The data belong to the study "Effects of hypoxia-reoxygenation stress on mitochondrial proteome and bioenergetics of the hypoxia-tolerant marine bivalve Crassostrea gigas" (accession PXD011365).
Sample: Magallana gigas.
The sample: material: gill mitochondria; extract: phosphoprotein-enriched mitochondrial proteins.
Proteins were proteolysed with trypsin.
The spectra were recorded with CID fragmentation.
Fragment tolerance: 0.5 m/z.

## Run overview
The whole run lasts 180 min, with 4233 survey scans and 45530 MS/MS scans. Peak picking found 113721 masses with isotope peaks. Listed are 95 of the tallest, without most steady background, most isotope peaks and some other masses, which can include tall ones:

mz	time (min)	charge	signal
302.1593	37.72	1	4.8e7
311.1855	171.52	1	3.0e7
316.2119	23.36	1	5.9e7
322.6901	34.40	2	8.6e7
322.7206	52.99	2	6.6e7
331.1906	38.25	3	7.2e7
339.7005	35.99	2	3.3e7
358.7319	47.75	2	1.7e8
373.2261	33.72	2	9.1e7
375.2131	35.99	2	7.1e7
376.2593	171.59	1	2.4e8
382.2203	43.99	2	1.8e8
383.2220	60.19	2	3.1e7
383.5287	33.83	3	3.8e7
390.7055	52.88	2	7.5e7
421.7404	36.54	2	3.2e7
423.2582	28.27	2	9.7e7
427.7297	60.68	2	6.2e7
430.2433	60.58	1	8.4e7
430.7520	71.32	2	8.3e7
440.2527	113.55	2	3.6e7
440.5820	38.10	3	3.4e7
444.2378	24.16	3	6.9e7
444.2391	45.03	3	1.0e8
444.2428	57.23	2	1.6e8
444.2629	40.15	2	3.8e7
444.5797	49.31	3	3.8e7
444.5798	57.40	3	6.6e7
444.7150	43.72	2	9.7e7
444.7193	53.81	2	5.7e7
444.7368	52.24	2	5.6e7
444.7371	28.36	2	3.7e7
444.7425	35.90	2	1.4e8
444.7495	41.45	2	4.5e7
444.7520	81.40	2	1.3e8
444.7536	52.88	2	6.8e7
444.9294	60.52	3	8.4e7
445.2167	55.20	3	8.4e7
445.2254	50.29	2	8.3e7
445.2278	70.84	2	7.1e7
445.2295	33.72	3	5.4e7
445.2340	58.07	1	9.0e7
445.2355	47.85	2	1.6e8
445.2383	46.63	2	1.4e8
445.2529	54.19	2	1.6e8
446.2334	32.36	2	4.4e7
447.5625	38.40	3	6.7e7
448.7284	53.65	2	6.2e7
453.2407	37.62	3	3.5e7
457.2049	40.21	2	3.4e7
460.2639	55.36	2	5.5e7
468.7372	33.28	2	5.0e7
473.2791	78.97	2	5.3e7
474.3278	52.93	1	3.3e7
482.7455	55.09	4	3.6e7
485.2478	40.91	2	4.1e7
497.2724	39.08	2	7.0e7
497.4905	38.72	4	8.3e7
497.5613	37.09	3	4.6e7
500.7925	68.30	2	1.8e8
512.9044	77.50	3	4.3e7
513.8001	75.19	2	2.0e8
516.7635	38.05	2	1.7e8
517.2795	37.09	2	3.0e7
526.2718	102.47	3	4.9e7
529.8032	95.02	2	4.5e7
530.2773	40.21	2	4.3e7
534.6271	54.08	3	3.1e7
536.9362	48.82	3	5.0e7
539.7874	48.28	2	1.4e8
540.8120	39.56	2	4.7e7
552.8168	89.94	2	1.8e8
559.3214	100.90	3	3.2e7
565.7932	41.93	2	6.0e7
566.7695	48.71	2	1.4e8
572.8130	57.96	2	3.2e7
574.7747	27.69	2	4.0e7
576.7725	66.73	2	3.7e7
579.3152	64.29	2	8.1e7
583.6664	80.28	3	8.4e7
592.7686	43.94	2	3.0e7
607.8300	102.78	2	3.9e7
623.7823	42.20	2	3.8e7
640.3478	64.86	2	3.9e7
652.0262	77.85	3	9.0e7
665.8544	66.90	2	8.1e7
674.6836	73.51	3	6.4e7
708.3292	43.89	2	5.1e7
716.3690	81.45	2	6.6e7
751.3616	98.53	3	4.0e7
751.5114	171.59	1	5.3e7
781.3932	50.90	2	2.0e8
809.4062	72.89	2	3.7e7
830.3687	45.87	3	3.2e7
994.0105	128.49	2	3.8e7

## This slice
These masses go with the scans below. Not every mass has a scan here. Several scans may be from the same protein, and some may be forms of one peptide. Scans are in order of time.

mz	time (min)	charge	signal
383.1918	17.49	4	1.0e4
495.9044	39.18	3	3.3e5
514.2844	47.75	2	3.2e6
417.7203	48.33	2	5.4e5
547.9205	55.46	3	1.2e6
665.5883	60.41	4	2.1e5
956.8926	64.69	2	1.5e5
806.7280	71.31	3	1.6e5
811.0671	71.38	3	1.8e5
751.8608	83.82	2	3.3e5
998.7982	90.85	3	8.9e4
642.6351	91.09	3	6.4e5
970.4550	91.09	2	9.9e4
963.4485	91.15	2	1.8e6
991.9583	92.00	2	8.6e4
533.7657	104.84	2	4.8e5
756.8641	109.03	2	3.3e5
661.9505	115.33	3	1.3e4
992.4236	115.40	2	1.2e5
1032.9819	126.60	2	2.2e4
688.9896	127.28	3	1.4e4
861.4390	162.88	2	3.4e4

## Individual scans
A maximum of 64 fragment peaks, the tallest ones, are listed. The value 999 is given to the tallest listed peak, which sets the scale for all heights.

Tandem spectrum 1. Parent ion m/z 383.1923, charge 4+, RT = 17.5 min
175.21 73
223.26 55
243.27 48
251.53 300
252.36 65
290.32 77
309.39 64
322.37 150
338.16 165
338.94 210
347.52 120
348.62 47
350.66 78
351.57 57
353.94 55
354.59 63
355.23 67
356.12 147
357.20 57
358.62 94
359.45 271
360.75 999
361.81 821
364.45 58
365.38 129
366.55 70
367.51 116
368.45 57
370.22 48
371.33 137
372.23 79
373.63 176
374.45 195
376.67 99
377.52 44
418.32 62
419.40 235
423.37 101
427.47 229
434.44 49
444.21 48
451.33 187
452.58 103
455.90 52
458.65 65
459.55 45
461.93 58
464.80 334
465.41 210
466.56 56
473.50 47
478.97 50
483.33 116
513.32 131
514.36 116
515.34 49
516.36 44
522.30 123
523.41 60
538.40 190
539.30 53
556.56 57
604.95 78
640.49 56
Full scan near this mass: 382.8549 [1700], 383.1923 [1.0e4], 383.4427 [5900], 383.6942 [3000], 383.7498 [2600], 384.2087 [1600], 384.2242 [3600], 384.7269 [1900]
Marked peaks: 360.75 (y8(3+)); 419.40 (b7(2+)); 538.40 (a5); 451.33 (b4); 322.37 (b3); 347.52 (y5(2+)); 290.32 (y2); 175.21 (y1); 418.32 (y3); 223.26 (a2)
First choice: HLAEDRDQFKDR, probability 85%; none of these, probability 15%

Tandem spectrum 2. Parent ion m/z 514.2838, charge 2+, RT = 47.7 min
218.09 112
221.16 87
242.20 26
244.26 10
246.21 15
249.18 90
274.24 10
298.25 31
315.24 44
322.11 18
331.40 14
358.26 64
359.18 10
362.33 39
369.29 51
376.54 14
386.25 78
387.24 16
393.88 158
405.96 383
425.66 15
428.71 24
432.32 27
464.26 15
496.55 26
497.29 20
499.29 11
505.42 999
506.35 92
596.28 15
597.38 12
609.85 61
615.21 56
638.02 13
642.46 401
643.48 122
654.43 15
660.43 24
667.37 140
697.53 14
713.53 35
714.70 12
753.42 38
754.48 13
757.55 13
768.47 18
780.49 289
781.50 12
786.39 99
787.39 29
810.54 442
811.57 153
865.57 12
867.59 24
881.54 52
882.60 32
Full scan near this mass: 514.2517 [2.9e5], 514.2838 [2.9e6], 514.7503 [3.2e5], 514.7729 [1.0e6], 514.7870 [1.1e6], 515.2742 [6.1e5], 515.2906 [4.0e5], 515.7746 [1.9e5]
Marked peaks: 505.42 (parent-18(2+)); 810.54 (y8); 642.46 (y6); 405.96 (y8(2+)); 811.57 (y8+i); 643.48 (y6+i); 218.09 (b2); 386.25 (b4); 358.26 (a4); 881.54 (b9); 315.24 (b3); 713.53 (y7); 882.60 (b9+i); 432.32 (y4); 242.20 (y2-18); 867.59 (y9); 387.24 (b4+i); 714.70 (y7+i)
First choice: C[Carbamidomethyl]GPAPLTAIK, probability 99%

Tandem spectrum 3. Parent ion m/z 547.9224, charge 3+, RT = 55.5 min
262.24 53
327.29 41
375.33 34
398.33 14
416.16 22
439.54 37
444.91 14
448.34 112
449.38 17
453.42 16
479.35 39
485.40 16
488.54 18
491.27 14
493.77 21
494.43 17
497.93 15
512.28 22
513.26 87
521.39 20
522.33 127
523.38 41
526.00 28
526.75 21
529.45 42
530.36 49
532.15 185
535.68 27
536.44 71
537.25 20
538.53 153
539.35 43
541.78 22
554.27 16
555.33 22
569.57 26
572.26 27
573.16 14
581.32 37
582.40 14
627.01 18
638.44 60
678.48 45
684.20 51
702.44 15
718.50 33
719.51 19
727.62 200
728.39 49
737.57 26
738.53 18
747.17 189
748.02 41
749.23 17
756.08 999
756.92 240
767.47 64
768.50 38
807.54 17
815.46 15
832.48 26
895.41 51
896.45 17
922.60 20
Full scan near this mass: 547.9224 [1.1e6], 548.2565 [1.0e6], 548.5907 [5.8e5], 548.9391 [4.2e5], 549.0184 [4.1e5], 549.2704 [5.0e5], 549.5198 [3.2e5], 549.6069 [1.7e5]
Marked peaks: 756.08 (y13(2+)); 727.62 (y12(2+)); 747.17 (y13-18(2+) or y13-17(2+)); 638.44 (y5); 737.57 (y6)
First choice: MGSNDREDVTNLYK, probability 99%

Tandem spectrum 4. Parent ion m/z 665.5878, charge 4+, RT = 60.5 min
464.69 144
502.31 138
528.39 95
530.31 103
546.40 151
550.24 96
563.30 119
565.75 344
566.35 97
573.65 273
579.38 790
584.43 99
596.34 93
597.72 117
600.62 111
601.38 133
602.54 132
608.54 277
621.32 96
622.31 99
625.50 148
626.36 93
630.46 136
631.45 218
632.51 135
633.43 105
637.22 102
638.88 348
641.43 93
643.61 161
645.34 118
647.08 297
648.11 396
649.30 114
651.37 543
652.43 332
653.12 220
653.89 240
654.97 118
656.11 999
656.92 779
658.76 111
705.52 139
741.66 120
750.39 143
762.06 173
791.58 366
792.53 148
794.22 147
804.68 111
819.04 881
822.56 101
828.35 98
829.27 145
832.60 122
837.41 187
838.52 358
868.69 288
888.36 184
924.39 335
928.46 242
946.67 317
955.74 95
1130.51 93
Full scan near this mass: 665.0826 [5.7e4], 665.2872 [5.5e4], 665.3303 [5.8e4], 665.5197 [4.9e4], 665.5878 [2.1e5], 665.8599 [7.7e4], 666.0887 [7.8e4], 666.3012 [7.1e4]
Marked peaks: 819.04 (b15(2+)); 579.38 (b16(3+)); 651.37 (y5); 791.58 (b7-18); 838.52 (b23(3+)); 924.39 (y8); 946.67 (b18-18(2+)); 868.69 (b16(2+) or y16(2+)); 837.41 (y7); 792.53 (b7-18+i); 750.39 (y6); 705.52 (b13(2+)); 584.43 (b5); 566.35 (b5-18); 955.74 (b18(2+))
First choice: NKVLEPKDEPSATLNVSSVDC[Carbamidomethyl]QTK, probability 99%

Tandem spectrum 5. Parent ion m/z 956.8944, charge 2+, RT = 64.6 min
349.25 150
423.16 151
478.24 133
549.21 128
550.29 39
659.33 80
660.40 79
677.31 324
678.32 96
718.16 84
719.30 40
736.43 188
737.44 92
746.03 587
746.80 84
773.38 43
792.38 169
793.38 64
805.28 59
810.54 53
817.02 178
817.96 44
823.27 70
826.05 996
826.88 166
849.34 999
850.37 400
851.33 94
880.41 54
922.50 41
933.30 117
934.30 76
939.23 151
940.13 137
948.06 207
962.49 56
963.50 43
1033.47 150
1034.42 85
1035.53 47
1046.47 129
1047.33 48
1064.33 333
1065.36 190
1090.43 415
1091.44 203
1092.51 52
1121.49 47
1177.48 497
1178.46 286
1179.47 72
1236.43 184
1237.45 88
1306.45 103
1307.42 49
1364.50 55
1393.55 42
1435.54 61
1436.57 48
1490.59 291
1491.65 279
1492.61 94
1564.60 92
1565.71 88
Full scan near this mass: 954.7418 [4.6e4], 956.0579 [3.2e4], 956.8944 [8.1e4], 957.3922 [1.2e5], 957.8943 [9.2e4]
Marked peaks: 849.34 (y7); 826.05 (y15(2+)); 746.03 (y14(2+)); 1177.48 (y11); 1090.43 (y10); 850.37 (y7+i); 1064.33 (b10); 677.31 (y5); 1490.59 (y14); 1178.46 (y11+i); 1491.65 (y14+i); 948.06 (parent-18(2+)); 1091.44 (y10+i); 1065.36 (b10+i); 736.43 (b6); 1236.43 (b12); 817.02 (y15-18(2+)); 792.38 (y6); 423.16 (b3); 349.25 (y2); 1033.47 (y9); 478.24 (y3); 1046.47 (b10-18); 549.21 (y4); 933.30 (b9-18); 1306.45 (y12); 678.32 (y5+i); 737.44 (b6+i); 1564.60 (b15); 1565.71 (b15+i); 1237.45 (b12+i); 1034.42 (y9+i); 718.16 (b6-18); 659.33 (y5-18); 934.30 (b9-18+i); 823.27 (b7); 793.38 (y6+i); 1435.54 (b14); 805.28 (b7-18); 962.49 (y8); 1364.50 (b13); 880.41 (b8); 1307.42 (y12+i); 1436.57 (b14+i); 1047.33 (b10-18+i); 1121.49 (b11); 963.50 (y8+i); 1393.55 (y13); 719.30 (b6-18+i); 550.29 (y4+i)
First choice: FDC[Carbamidomethyl]PSESGALGDQAEC[Propionamide]R, probability 75%; none of these, probability 25%

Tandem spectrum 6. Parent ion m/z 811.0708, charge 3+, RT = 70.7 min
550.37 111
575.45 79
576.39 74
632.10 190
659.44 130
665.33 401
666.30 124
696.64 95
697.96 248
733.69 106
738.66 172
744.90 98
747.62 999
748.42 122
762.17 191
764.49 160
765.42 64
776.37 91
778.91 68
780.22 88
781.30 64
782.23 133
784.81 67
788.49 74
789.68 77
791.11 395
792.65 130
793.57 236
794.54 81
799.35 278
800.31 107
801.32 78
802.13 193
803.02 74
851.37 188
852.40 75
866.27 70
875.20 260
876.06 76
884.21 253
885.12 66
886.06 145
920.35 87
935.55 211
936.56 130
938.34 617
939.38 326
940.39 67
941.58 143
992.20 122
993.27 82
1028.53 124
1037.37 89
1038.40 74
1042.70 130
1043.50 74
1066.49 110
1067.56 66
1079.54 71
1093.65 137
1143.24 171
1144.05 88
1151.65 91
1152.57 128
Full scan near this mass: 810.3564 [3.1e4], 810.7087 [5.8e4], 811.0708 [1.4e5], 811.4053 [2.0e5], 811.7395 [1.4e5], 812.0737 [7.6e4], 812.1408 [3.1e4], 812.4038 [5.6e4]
Marked peaks: 747.62 (b14(2+)); 938.34 (y8); 665.33 (y5); 791.11 (b15(2+)); 939.38 (y8+i); 884.21 (b17(2+)); 697.96 (b13(2+)); 851.37 (y7); 1143.24 (b21(2+)); 764.49 (y6); 941.58 (b18(2+)); 666.30 (y5+i); 1028.53 (b19(2+)); 550.37 (y4); 1066.49 (b10); 1151.65 (y10); 1037.37 (y9); 575.45 (b11-18(2+)); 852.40 (y7+i); 1038.40 (y9+i); 1067.56 (b10+i); 765.42 (y6+i)
First choice: VLEPKDEPSATLNVSSVDC[Propionamide]QTK, probability 70%; none of these, probability 30%

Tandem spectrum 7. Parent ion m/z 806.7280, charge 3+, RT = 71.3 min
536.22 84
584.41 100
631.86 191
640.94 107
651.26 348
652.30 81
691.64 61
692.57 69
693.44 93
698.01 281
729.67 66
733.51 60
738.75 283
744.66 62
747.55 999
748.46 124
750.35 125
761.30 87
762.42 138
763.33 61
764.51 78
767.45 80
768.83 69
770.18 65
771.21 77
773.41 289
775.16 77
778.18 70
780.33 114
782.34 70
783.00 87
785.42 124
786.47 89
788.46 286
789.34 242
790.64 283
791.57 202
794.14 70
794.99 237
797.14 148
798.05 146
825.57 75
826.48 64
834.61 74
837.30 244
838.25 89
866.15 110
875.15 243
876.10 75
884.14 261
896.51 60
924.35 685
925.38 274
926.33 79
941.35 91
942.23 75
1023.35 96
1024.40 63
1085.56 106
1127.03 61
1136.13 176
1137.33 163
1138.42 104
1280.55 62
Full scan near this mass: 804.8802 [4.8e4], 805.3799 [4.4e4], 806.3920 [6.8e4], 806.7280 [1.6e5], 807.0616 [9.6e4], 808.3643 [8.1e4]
Marked peaks: 747.55 (b14(2+) or y14-17(2+)); 924.35 (y8); 651.26 (y5); 925.38 (y8+i); 837.30 (y7); 631.86 (b12-18(2+)); 750.35 (y6); 640.94 (b12(2+)); 584.41 (b11(2+)); 1023.35 (y9); 838.25 (y7+i); 536.22 (y4); 652.30 (y5+i); 1024.40 (y9+i); 1280.55 (b12)
First choice: VLEPKDEPSATLN[Deamidated]VSSVDC[Carbamidomethyl]QTK, probability 50%; VLEPKDEPSATLNVSSVDC[Carbamidomethyl]QTK isolated at M+1, probability 30%; none of these, probability 20%

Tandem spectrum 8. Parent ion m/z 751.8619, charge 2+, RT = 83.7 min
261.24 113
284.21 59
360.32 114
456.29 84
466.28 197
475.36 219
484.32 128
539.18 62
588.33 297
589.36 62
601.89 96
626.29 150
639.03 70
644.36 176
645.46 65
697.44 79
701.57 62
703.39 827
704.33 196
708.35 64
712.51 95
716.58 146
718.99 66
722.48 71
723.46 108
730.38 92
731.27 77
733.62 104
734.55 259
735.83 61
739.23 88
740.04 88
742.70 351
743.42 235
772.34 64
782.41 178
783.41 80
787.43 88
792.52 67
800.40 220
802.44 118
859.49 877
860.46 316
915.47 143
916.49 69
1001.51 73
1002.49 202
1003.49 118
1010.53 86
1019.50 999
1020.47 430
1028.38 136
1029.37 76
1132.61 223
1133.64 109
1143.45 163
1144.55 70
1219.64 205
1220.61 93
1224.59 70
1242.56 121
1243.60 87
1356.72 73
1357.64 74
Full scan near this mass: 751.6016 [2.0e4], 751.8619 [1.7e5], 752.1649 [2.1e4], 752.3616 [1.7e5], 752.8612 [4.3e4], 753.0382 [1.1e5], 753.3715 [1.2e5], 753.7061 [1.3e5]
Marked peaks: 1019.50 (y9); 859.49 (y8); 703.39 (y6); 1020.47 (y9+i); 742.70 (parent-18(2+)); 860.46 (y8+i); 588.33 (y5); 1132.61 (y10); 800.40 (b8); 475.36 (y4); 1219.64 (y11); 1002.49 (y9-17); 466.28 (b5-18); 704.33 (y6+i); 782.41 (b8-18); 644.36 (b6); 1143.45 (b11); 626.29 (b6-18); 915.47 (b9); 1028.38 (b10); 484.32 (b5); 1242.56 (b12); 1003.49 (y9-17+i); 802.44 (y7); 360.32 (y3); 261.24 (y2); 1133.64 (y10+i); 723.46 (y13(2+)); 1220.61 (y11+i); 1243.60 (b12+i); 1010.53 (b10-18); 456.29 (a5); 783.41 (b8-18+i); 1029.37 (b10+i); 1357.64 (b13+i); 1001.51 (y9-18); 1356.72 (b13); 1224.59 (b12-18); 1144.55 (b11+i); 916.49 (b9+i); 645.46 (b6+i); 772.34 (a8); 589.36 (y5+i); 284.21 (b3)
First choice: GPESLC[Carbamidomethyl]GVDLDVNK, probability 99%

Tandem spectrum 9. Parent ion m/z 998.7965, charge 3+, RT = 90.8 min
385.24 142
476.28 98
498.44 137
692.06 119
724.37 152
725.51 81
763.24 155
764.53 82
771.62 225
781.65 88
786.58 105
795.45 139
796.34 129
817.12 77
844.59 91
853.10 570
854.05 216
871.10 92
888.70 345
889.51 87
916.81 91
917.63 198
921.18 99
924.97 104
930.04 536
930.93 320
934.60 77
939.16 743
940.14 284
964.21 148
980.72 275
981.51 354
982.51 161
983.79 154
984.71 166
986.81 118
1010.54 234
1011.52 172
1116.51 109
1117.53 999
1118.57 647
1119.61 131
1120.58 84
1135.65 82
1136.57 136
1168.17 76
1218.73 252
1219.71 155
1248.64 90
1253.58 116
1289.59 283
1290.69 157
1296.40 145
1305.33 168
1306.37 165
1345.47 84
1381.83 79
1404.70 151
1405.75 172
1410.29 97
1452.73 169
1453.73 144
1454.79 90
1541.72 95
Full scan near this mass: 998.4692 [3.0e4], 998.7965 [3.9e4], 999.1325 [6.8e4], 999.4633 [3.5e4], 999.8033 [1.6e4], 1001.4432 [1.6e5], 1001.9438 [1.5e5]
Marked peaks: 1117.53 (y10); 939.16 (b17(2+)); 1118.57 (y10+i); 853.10 (b15(2+)); 930.04 (b17-18(2+)); 888.70 (b16(2+)); 1289.59 (y12); 1218.73 (y11); 1010.54 (b9); 771.62 (y14(2+)); 1011.52 (b9+i); 1452.73 (b13); 1305.33 (y24(2+)); 1290.69 (y12+i); 1219.71 (y11+i); 724.37 (b6); 1404.70 (y13); 964.21 (y17(2+)); 1453.73 (b13+i); 385.24 (b3); 795.45 (b14(2+)); 498.44 (b4); 1253.58 (b11); 786.58 (b14-18(2+)); 476.28 (y4); 1410.29 (b26(2+) or y26-18(2+)); 1541.72 (y14); 871.10 (y16(2+)); 1248.64 (y23(2+)); 1135.65 (y21(2+)); 725.51 (b6+i); 1381.83 (b12); 934.60 (b26-18(3+))
First choice: RLDLPEGNDGWQAHDATPQEASEGIMR isolated at M+1, probability 90%

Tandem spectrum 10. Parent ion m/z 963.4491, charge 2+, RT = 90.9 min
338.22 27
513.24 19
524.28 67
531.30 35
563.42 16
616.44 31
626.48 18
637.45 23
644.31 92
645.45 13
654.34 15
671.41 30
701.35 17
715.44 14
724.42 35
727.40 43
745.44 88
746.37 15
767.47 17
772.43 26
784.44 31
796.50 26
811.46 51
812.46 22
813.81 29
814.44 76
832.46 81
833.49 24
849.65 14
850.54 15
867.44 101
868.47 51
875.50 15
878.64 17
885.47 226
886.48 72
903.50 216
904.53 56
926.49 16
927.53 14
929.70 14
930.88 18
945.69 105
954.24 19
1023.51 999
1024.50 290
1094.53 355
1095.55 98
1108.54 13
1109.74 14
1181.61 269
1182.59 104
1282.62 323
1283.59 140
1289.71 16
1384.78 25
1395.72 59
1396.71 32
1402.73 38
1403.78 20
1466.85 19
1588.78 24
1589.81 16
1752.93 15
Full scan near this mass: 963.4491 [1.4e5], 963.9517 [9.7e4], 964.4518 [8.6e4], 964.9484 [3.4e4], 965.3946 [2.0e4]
Marked peaks: 1023.51 (y9); 1094.53 (y10); 1282.62 (y12); 1024.50 (y9+i); 1181.61 (y11); 885.47 (b9-18); 903.50 (b9); 1283.59 (y12+i); 1182.59 (y11+i); 1095.55 (y10+i); 644.31 (b6); 745.44 (b7); 832.46 (b8); 814.44 (b8-18); 524.28 (y4); 1395.72 (y13); 904.53 (b9+i); 811.46 (y7); 727.40 (b7-18); 1402.73 (b14); 531.30 (b5); 724.42 (y6); 1396.71 (y13+i); 616.44 (a6); 813.81 (y15(2+)); 338.22 (y2); 1384.78 (b14-18); 833.49 (b8+i); 1588.78 (b16); 637.45 (y5); 812.46 (y7+i); 1403.78 (b14+i); 513.24 (b5-18); 1589.81 (b16+i); 926.49 (y8); 746.37 (b7+i); 645.45 (b6+i)
First choice: GLEC[Carbamidomethyl]AITSAPDSSIGEYR, probability 99%

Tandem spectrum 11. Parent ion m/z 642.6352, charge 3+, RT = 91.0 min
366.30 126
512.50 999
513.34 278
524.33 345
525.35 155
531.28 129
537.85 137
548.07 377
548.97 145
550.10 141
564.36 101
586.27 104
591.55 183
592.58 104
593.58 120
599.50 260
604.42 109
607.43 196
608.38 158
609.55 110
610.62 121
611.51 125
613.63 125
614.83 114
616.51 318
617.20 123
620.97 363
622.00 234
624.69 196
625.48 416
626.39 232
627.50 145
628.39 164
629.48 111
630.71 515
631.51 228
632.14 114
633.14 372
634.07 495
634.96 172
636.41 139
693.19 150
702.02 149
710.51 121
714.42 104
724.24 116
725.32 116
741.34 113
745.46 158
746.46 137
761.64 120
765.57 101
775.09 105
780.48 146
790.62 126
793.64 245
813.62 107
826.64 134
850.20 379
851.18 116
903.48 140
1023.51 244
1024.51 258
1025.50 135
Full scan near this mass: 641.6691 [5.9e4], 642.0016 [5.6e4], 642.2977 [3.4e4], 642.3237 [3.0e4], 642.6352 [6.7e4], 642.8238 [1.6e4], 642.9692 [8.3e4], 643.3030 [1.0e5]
Same neutral mass as scan 10, in a different charge state and at about the same time. Shared peaks include that scan's b5, b7, b9, y4, y6 and y9.
Marked peaks: 512.50 (y9(2+)); 548.07 (y10(2+)); 524.33 (y4); 1023.51 (y9); 591.55 (y11(2+)); 745.46 (b7); 525.35 (y4+i); 702.02 (b14(2+)); 903.48 (b9); 531.28 (b5); 724.24 (y6)
First choice: GLEC[Carbamidomethyl]AITSAPDSSIGEYR, probability 90%

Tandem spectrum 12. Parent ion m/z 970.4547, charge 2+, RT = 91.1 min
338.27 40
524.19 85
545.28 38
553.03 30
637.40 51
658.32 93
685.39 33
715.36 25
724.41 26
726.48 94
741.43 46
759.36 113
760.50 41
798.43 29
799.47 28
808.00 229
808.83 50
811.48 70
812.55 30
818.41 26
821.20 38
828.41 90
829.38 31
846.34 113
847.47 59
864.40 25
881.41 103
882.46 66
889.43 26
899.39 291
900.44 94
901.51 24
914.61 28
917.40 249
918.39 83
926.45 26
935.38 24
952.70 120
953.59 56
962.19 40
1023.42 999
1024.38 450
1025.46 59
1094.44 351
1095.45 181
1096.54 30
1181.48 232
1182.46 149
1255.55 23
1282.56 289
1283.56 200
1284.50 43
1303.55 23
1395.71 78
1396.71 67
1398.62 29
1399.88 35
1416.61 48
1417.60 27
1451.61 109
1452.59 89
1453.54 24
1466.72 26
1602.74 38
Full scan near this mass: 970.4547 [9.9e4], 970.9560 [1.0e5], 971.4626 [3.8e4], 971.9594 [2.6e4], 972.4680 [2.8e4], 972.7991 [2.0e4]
Relative to scan 11, the neutral mass is about 14.01 Da heavier. Shared peaks include scan 11's y4, y6 and y9. Moved by the same mass: that scan's b5 to 545.28, b7 to 759.36, b9 to 917.40.
Marked peaks: 1023.42 (y9); 1024.38 (y9+i); 1094.44 (y10); 899.39 (b9-18); 1282.56 (y12); 917.40 (b9); 1181.48 (y11); 1283.56 (y12+i); 1095.45 (y10+i); 1182.46 (y11+i); 846.34 (b8); 759.36 (b7); 900.44 (b9-18+i); 658.32 (b6); 828.41 (b8-18); 524.19 (y4); 918.39 (b9+i); 1395.71 (y13); 811.48 (y7); 1396.71 (y13+i); 847.47 (b8+i); 637.40 (y5); 1416.61 (b14); 741.43 (b7-18); 760.50 (b7+i); 338.27 (y2); 545.28 (b5); 1602.74 (b16); 812.55 (y7+i); 1398.62 (b14-18); 1417.60 (b14+i); 889.43 (a9); 818.41 (a8); 1466.72 (y14); 926.45 (y8); 724.41 (y6); 1303.55 (b13)
First choice: GLEC[Propionamide]AITSAPDSSIGEYR, probability 85%; none of these, probability 15%

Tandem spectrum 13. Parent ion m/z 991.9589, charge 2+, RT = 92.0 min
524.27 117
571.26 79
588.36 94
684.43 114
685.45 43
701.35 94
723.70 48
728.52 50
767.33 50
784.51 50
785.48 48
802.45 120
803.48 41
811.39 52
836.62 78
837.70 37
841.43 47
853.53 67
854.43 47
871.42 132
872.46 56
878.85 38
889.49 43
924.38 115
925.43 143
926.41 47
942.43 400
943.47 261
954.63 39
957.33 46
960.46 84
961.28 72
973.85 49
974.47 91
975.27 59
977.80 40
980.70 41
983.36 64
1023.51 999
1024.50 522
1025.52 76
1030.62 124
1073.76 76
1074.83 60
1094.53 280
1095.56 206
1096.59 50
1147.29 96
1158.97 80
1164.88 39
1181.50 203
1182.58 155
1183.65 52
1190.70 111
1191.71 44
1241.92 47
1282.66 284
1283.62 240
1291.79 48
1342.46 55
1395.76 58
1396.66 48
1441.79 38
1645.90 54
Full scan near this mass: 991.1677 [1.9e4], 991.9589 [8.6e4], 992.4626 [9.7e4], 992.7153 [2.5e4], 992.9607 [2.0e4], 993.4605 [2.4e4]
Compared with scan 11, this peptide measures about 57.02 Da heavier. Recurring here: that scan's y4 and y9. Moved by the same mass: that scan's b5 to 588.36, b7 to 802.45, b9 to 960.46.
Marked peaks: 1023.51 (y9); 1024.50 (y9+i); 942.43 (b9-18); 1282.66 (y12); 1094.53 (y10); 943.47 (b9-18+i); 1283.62 (y12+i); 1095.56 (y10+i); 1181.50 (y11); 1182.58 (y11+i); 871.42 (b8-18); 802.45 (b7); 524.27 (y4); 701.35 (b6); 588.36 (b5); 960.46 (b9); 571.26 (b5-17); 1395.76 (y13); 872.46 (b8-18+i); 1645.90 (b16); 811.39 (y7); 784.51 (b7-18); 1396.66 (y13+i); 889.49 (b8); 803.48 (b7+i); 1441.79 (b14-18)
First choice: [Carbamidomethyl]-GLEC[Carbamidomethyl]AITSAPDSSIGEYR, probability 65%; none of these, probability 35%

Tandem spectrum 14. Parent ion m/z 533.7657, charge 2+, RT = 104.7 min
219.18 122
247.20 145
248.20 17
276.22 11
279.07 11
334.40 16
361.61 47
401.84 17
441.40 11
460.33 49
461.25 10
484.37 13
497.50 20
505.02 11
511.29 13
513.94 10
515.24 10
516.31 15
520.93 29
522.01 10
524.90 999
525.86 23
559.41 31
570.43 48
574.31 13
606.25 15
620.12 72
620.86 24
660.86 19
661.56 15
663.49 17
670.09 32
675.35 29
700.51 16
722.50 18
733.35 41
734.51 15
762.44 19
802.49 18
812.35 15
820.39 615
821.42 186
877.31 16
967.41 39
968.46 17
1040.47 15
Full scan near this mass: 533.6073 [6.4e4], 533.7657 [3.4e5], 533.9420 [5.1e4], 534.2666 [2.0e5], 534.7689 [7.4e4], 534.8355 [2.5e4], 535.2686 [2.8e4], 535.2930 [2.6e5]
Marked peaks: 524.90 (parent-18(2+)); 820.39 (y6); 821.42 (y6+i); 247.20 (b2); 219.18 (a2); 570.43 (y4); 733.35 (y5); 967.41 (y7); 497.50 (b4); 968.46 (y7+i); 734.51 (y5+i)
First choice: VFSYEFFK, probability 99%

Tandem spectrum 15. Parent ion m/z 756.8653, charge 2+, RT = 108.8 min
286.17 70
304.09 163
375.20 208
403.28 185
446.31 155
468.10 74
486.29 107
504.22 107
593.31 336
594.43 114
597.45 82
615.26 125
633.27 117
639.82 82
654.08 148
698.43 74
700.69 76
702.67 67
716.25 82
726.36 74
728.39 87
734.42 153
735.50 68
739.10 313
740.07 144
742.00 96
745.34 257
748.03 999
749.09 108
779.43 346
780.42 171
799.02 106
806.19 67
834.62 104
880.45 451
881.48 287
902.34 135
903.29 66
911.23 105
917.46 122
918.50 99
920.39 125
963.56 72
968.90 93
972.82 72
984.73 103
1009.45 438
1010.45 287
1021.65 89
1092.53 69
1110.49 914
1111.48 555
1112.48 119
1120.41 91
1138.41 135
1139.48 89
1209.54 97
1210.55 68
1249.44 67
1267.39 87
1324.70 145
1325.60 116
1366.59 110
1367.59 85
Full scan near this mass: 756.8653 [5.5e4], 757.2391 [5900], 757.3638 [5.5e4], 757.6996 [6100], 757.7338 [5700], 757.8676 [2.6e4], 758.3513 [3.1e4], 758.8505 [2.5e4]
Marked peaks: 748.03 (parent-18(2+)); 1110.49 (y9); 1111.48 (y9+i); 880.45 (y7); 1009.45 (y8); 779.43 (y6); 593.31 (y5); 881.48 (y7+i); 1010.45 (y8+i); 375.20 (y3); 403.28 (b4); 780.42 (y6+i); 304.09 (b3); 446.31 (y4); 734.42 (b7); 1324.70 (y11); 1138.41 (b10); 902.34 (b8-18); 920.39 (b8); 615.26 (b6-18); 633.27 (b6); 1325.60 (y11+i); 594.43 (y5+i); 1366.59 (b12); 504.22 (b5); 486.29 (b5-18); 1209.54 (y10); 1120.41 (b10-18); 1139.48 (b10+i); 1267.39 (b11); 1367.59 (b12+i); 716.25 (b7-18); 286.17 (b3-18); 1092.53 (y9-18); 1210.55 (y10+i); 735.50 (b7+i); 1249.44 (b11-18); 903.29 (b8-18+i)
First choice: TSDVTETWFAEVK, probability 99%

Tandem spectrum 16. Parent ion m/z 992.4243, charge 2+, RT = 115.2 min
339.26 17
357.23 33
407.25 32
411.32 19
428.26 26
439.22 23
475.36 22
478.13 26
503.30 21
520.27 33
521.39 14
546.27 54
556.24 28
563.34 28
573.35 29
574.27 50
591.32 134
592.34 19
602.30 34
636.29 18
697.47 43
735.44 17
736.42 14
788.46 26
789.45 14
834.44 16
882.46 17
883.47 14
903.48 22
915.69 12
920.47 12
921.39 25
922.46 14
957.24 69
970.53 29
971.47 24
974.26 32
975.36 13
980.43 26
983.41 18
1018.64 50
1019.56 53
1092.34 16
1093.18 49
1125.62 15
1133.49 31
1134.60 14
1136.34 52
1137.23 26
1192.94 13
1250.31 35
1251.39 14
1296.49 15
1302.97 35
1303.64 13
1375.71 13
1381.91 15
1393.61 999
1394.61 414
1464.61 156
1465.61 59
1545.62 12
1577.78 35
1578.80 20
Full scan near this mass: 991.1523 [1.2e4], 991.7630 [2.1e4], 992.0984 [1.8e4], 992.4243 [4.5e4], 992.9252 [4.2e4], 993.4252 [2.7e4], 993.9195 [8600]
Marked peaks: 1393.61 (y10); 1394.61 (y10+i); 1464.61 (y11); 591.32 (b5); 1465.61 (y11+i); 574.27 (b5-17); 697.47 (y10(2+)); 1577.78 (y12); 602.30 (y4); 520.27 (b4); 407.25 (b3); 1133.49 (y8); 573.35 (b5-18); 563.34 (a5); 788.46 (y5); 439.22 (y3); 903.48 (y6); 503.30 (b4-17); 1578.80 (y12+i); 592.34 (b5+i); 789.45 (y5+i); 521.39 (b4+i); 1134.60 (y8+i); 1545.62 (b12)
First choice: YNELAPYDDDWYYTR, probability 99%

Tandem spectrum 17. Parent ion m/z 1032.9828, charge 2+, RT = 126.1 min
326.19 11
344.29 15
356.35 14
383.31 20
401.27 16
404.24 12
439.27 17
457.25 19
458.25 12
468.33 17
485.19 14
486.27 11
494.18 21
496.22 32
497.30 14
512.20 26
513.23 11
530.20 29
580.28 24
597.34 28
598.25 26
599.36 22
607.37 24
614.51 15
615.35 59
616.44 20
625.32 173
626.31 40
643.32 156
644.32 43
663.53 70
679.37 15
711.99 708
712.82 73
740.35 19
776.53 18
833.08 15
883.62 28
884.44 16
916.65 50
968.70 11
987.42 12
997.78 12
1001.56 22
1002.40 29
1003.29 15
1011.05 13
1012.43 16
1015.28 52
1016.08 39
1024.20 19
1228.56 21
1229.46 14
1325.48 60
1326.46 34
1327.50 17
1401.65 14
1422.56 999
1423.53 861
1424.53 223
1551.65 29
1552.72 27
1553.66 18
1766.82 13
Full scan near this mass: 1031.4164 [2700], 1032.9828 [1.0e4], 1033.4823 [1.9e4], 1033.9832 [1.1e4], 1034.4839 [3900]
Marked peaks: 1422.56 (y11); 1423.53 (y11+i); 711.99 (y11(2+)); 625.32 (b5-18); 643.32 (b5); 663.53 (y10(2+)); 1325.48 (y10); 615.35 (a5); 644.32 (b5+i); 1326.46 (y10+i); 496.22 (b4-18); 1002.40 (y7); 1551.65 (y12); 883.62 (y14(2+)); 1552.72 (y12+i); 1228.56 (y9); 1003.29 (y7+i); 497.30 (b4-18+i); 1229.46 (y9+i)
First choice: LWTLEPPPEC[Carbamidomethyl]YFQC[Carbamidomethyl]PK, probability 99%

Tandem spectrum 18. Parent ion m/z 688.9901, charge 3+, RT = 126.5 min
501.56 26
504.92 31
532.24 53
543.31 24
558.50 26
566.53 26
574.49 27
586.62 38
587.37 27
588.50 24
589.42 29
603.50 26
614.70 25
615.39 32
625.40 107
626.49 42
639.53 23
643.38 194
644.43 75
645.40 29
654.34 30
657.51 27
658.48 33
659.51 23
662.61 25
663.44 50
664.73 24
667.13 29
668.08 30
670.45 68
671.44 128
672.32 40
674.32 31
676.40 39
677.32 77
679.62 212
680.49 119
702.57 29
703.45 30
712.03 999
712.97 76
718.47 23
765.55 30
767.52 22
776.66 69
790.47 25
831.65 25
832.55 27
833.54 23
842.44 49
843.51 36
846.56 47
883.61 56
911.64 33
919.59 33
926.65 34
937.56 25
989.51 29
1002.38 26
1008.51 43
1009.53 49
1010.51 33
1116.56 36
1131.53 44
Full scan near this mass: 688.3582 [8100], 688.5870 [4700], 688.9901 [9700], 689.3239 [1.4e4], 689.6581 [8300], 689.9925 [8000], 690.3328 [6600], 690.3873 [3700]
The same neutral mass as scan 17, at another charge and at about the same time. Shared peaks include scan 17's b5, y7 and y11(2+).
Marked peaks: 712.03 (y11(2+)); 643.38 (b5); 625.40 (b5-18); 644.43 (b5+i); 842.44 (y6); 1131.53 (y8); 626.49 (b5-18+i); 1002.38 (y7)
First choice: LWTLEPPPEC[Carbamidomethyl]YFQC[Carbamidomethyl]PK, probability 99%

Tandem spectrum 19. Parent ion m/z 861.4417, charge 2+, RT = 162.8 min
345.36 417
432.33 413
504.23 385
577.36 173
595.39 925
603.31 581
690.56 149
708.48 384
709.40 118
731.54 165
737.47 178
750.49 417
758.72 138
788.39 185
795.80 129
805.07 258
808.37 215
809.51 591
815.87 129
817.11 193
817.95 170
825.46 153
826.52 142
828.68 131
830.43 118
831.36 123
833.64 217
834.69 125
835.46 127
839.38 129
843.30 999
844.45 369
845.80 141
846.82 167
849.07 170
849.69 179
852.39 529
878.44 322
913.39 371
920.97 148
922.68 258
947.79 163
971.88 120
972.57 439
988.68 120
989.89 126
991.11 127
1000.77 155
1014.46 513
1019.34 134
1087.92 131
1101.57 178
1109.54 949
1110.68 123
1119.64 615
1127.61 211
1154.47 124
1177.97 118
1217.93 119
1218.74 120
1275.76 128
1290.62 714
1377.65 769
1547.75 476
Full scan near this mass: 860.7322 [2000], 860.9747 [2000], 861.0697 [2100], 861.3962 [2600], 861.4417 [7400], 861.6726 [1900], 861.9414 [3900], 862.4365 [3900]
Marked peaks: 595.39 (y5); 1377.65 (b11); 1290.62 (b10); 1119.64 (y9); 809.51 (y7); 603.31 (b5); 852.39 (parent-18(2+)); 1014.46 (b8); 1547.75 (b13); 972.57 (y8); 750.49 (b6); 345.36 (y3); 432.33 (y4); 504.23 (b4); 708.48 (y6); 913.39 (b7); 805.07 (y13(2+)); 1127.61 (b9); 577.36 (y5-18); 731.54 (y12(2+)); 1275.76 (y11); 1218.74 (y10); 709.40 (y6+i)
First choice: [Acetyl]-AFWGVFYTIYSGIR, probability 99%

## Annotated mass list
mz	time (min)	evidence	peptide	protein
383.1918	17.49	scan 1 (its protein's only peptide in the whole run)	HLAEDRDQFKDR	Death domain-containing protein (A0A8W8KTU5) (rests on one peptide)
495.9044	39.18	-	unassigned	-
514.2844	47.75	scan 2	C[Carbamidomethyl]GPAPLTAIK	Transglutaminase-like domain-containing protein (A0A8W8K4D7)
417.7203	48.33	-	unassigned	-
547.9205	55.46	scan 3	MGSNDREDVTNLYK	Transglutaminase-like domain-containing protein (A0A8W8K4D7)
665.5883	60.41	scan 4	NKVLEPKDEPSATLNVSSVDC[Carbamidomethyl]QTK	a variant or close relative of Transglutaminase-like domain-containing protein (A0A8W8K4D7)
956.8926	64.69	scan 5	FDC[Carbamidomethyl]PSESGALGDQAEC[Propionamide]R (uncertain)	NTR domain-containing protein (A0A8W8J5S8), if the peptide is right
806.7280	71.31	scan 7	VLEPKDEPSATLN[Deamidated]VSSVDC[Carbamidomethyl]QTK (only a guess)	a variant or close relative of Transglutaminase-like domain-containing protein (A0A8W8K4D7), if the peptide is right
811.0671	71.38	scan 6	VLEPKDEPSATLNVSSVDC[Propionamide]QTK (uncertain)	a variant or close relative of Transglutaminase-like domain-containing protein (A0A8W8K4D7), if the peptide is right
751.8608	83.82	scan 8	GPESLC[Carbamidomethyl]GVDLDVNK	NTR domain-containing protein (A0A8W8J5S8)
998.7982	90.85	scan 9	RLDLPEGNDGWQAHDATPQEASEGIMR isolated at M+1	a variant or close relative of Transglutaminase-like domain-containing protein (A0A8W8K4D7)
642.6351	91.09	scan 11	GLEC[Carbamidomethyl]AITSAPDSSIGEYR	Transglutaminase-like domain-containing protein (A0A8W8K4D7)
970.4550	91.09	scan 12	GLEC[Propionamide]AITSAPDSSIGEYR	Transglutaminase-like domain-containing protein (A0A8W8K4D7)
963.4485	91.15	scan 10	GLEC[Carbamidomethyl]AITSAPDSSIGEYR	Transglutaminase-like domain-containing protein (A0A8W8K4D7)
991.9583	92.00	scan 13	[Carbamidomethyl]-GLEC[Carbamidomethyl]AITSAPDSSIGEYR (uncertain)	Transglutaminase-like domain-containing protein (A0A8W8K4D7), if the peptide is right
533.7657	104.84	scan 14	VFSYEFFK	Cupin-like domain-containing protein (K1PAU1)
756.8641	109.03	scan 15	TSDVTETWFAEVK	Transglutaminase-like domain-containing protein (A0A8W8K4D7)
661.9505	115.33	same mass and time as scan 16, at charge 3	YNELAPYDDDWYYTR	Small ribosomal subunit protein eS19 (A0A8W8L2H8)
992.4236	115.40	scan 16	YNELAPYDDDWYYTR	Small ribosomal subunit protein eS19 (A0A8W8L2H8)
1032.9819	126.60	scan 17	LWTLEPPPEC[Carbamidomethyl]YFQC[Carbamidomethyl]PK	Cupin-like domain-containing protein (K1PAU1)
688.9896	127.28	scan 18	LWTLEPPPEC[Carbamidomethyl]YFQC[Carbamidomethyl]PK	Cupin-like domain-containing protein (K1PAU1)
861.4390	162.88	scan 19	[Acetyl]-AFWGVFYTIYSGIR	Transglutaminase-like domain-containing protein (A0A8W8K4D7)

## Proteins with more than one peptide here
- Scans 2, 3, 4, 9, 10, 11, 12, 15 and 19: 7 peptides of Transglutaminase-like domain-containing protein (A0A8W8K4D7, Magallana gigas) or of its close relatives. Scans 6, 7 and 13 may belong here too.
- Scans 14, 17 and 18: 2 peptides of Cupin-like domain-containing protein (CGI_10011901, K1PAU1, Magallana gigas). These scans cover residues 202-209 and 325-340 of its 379 residues.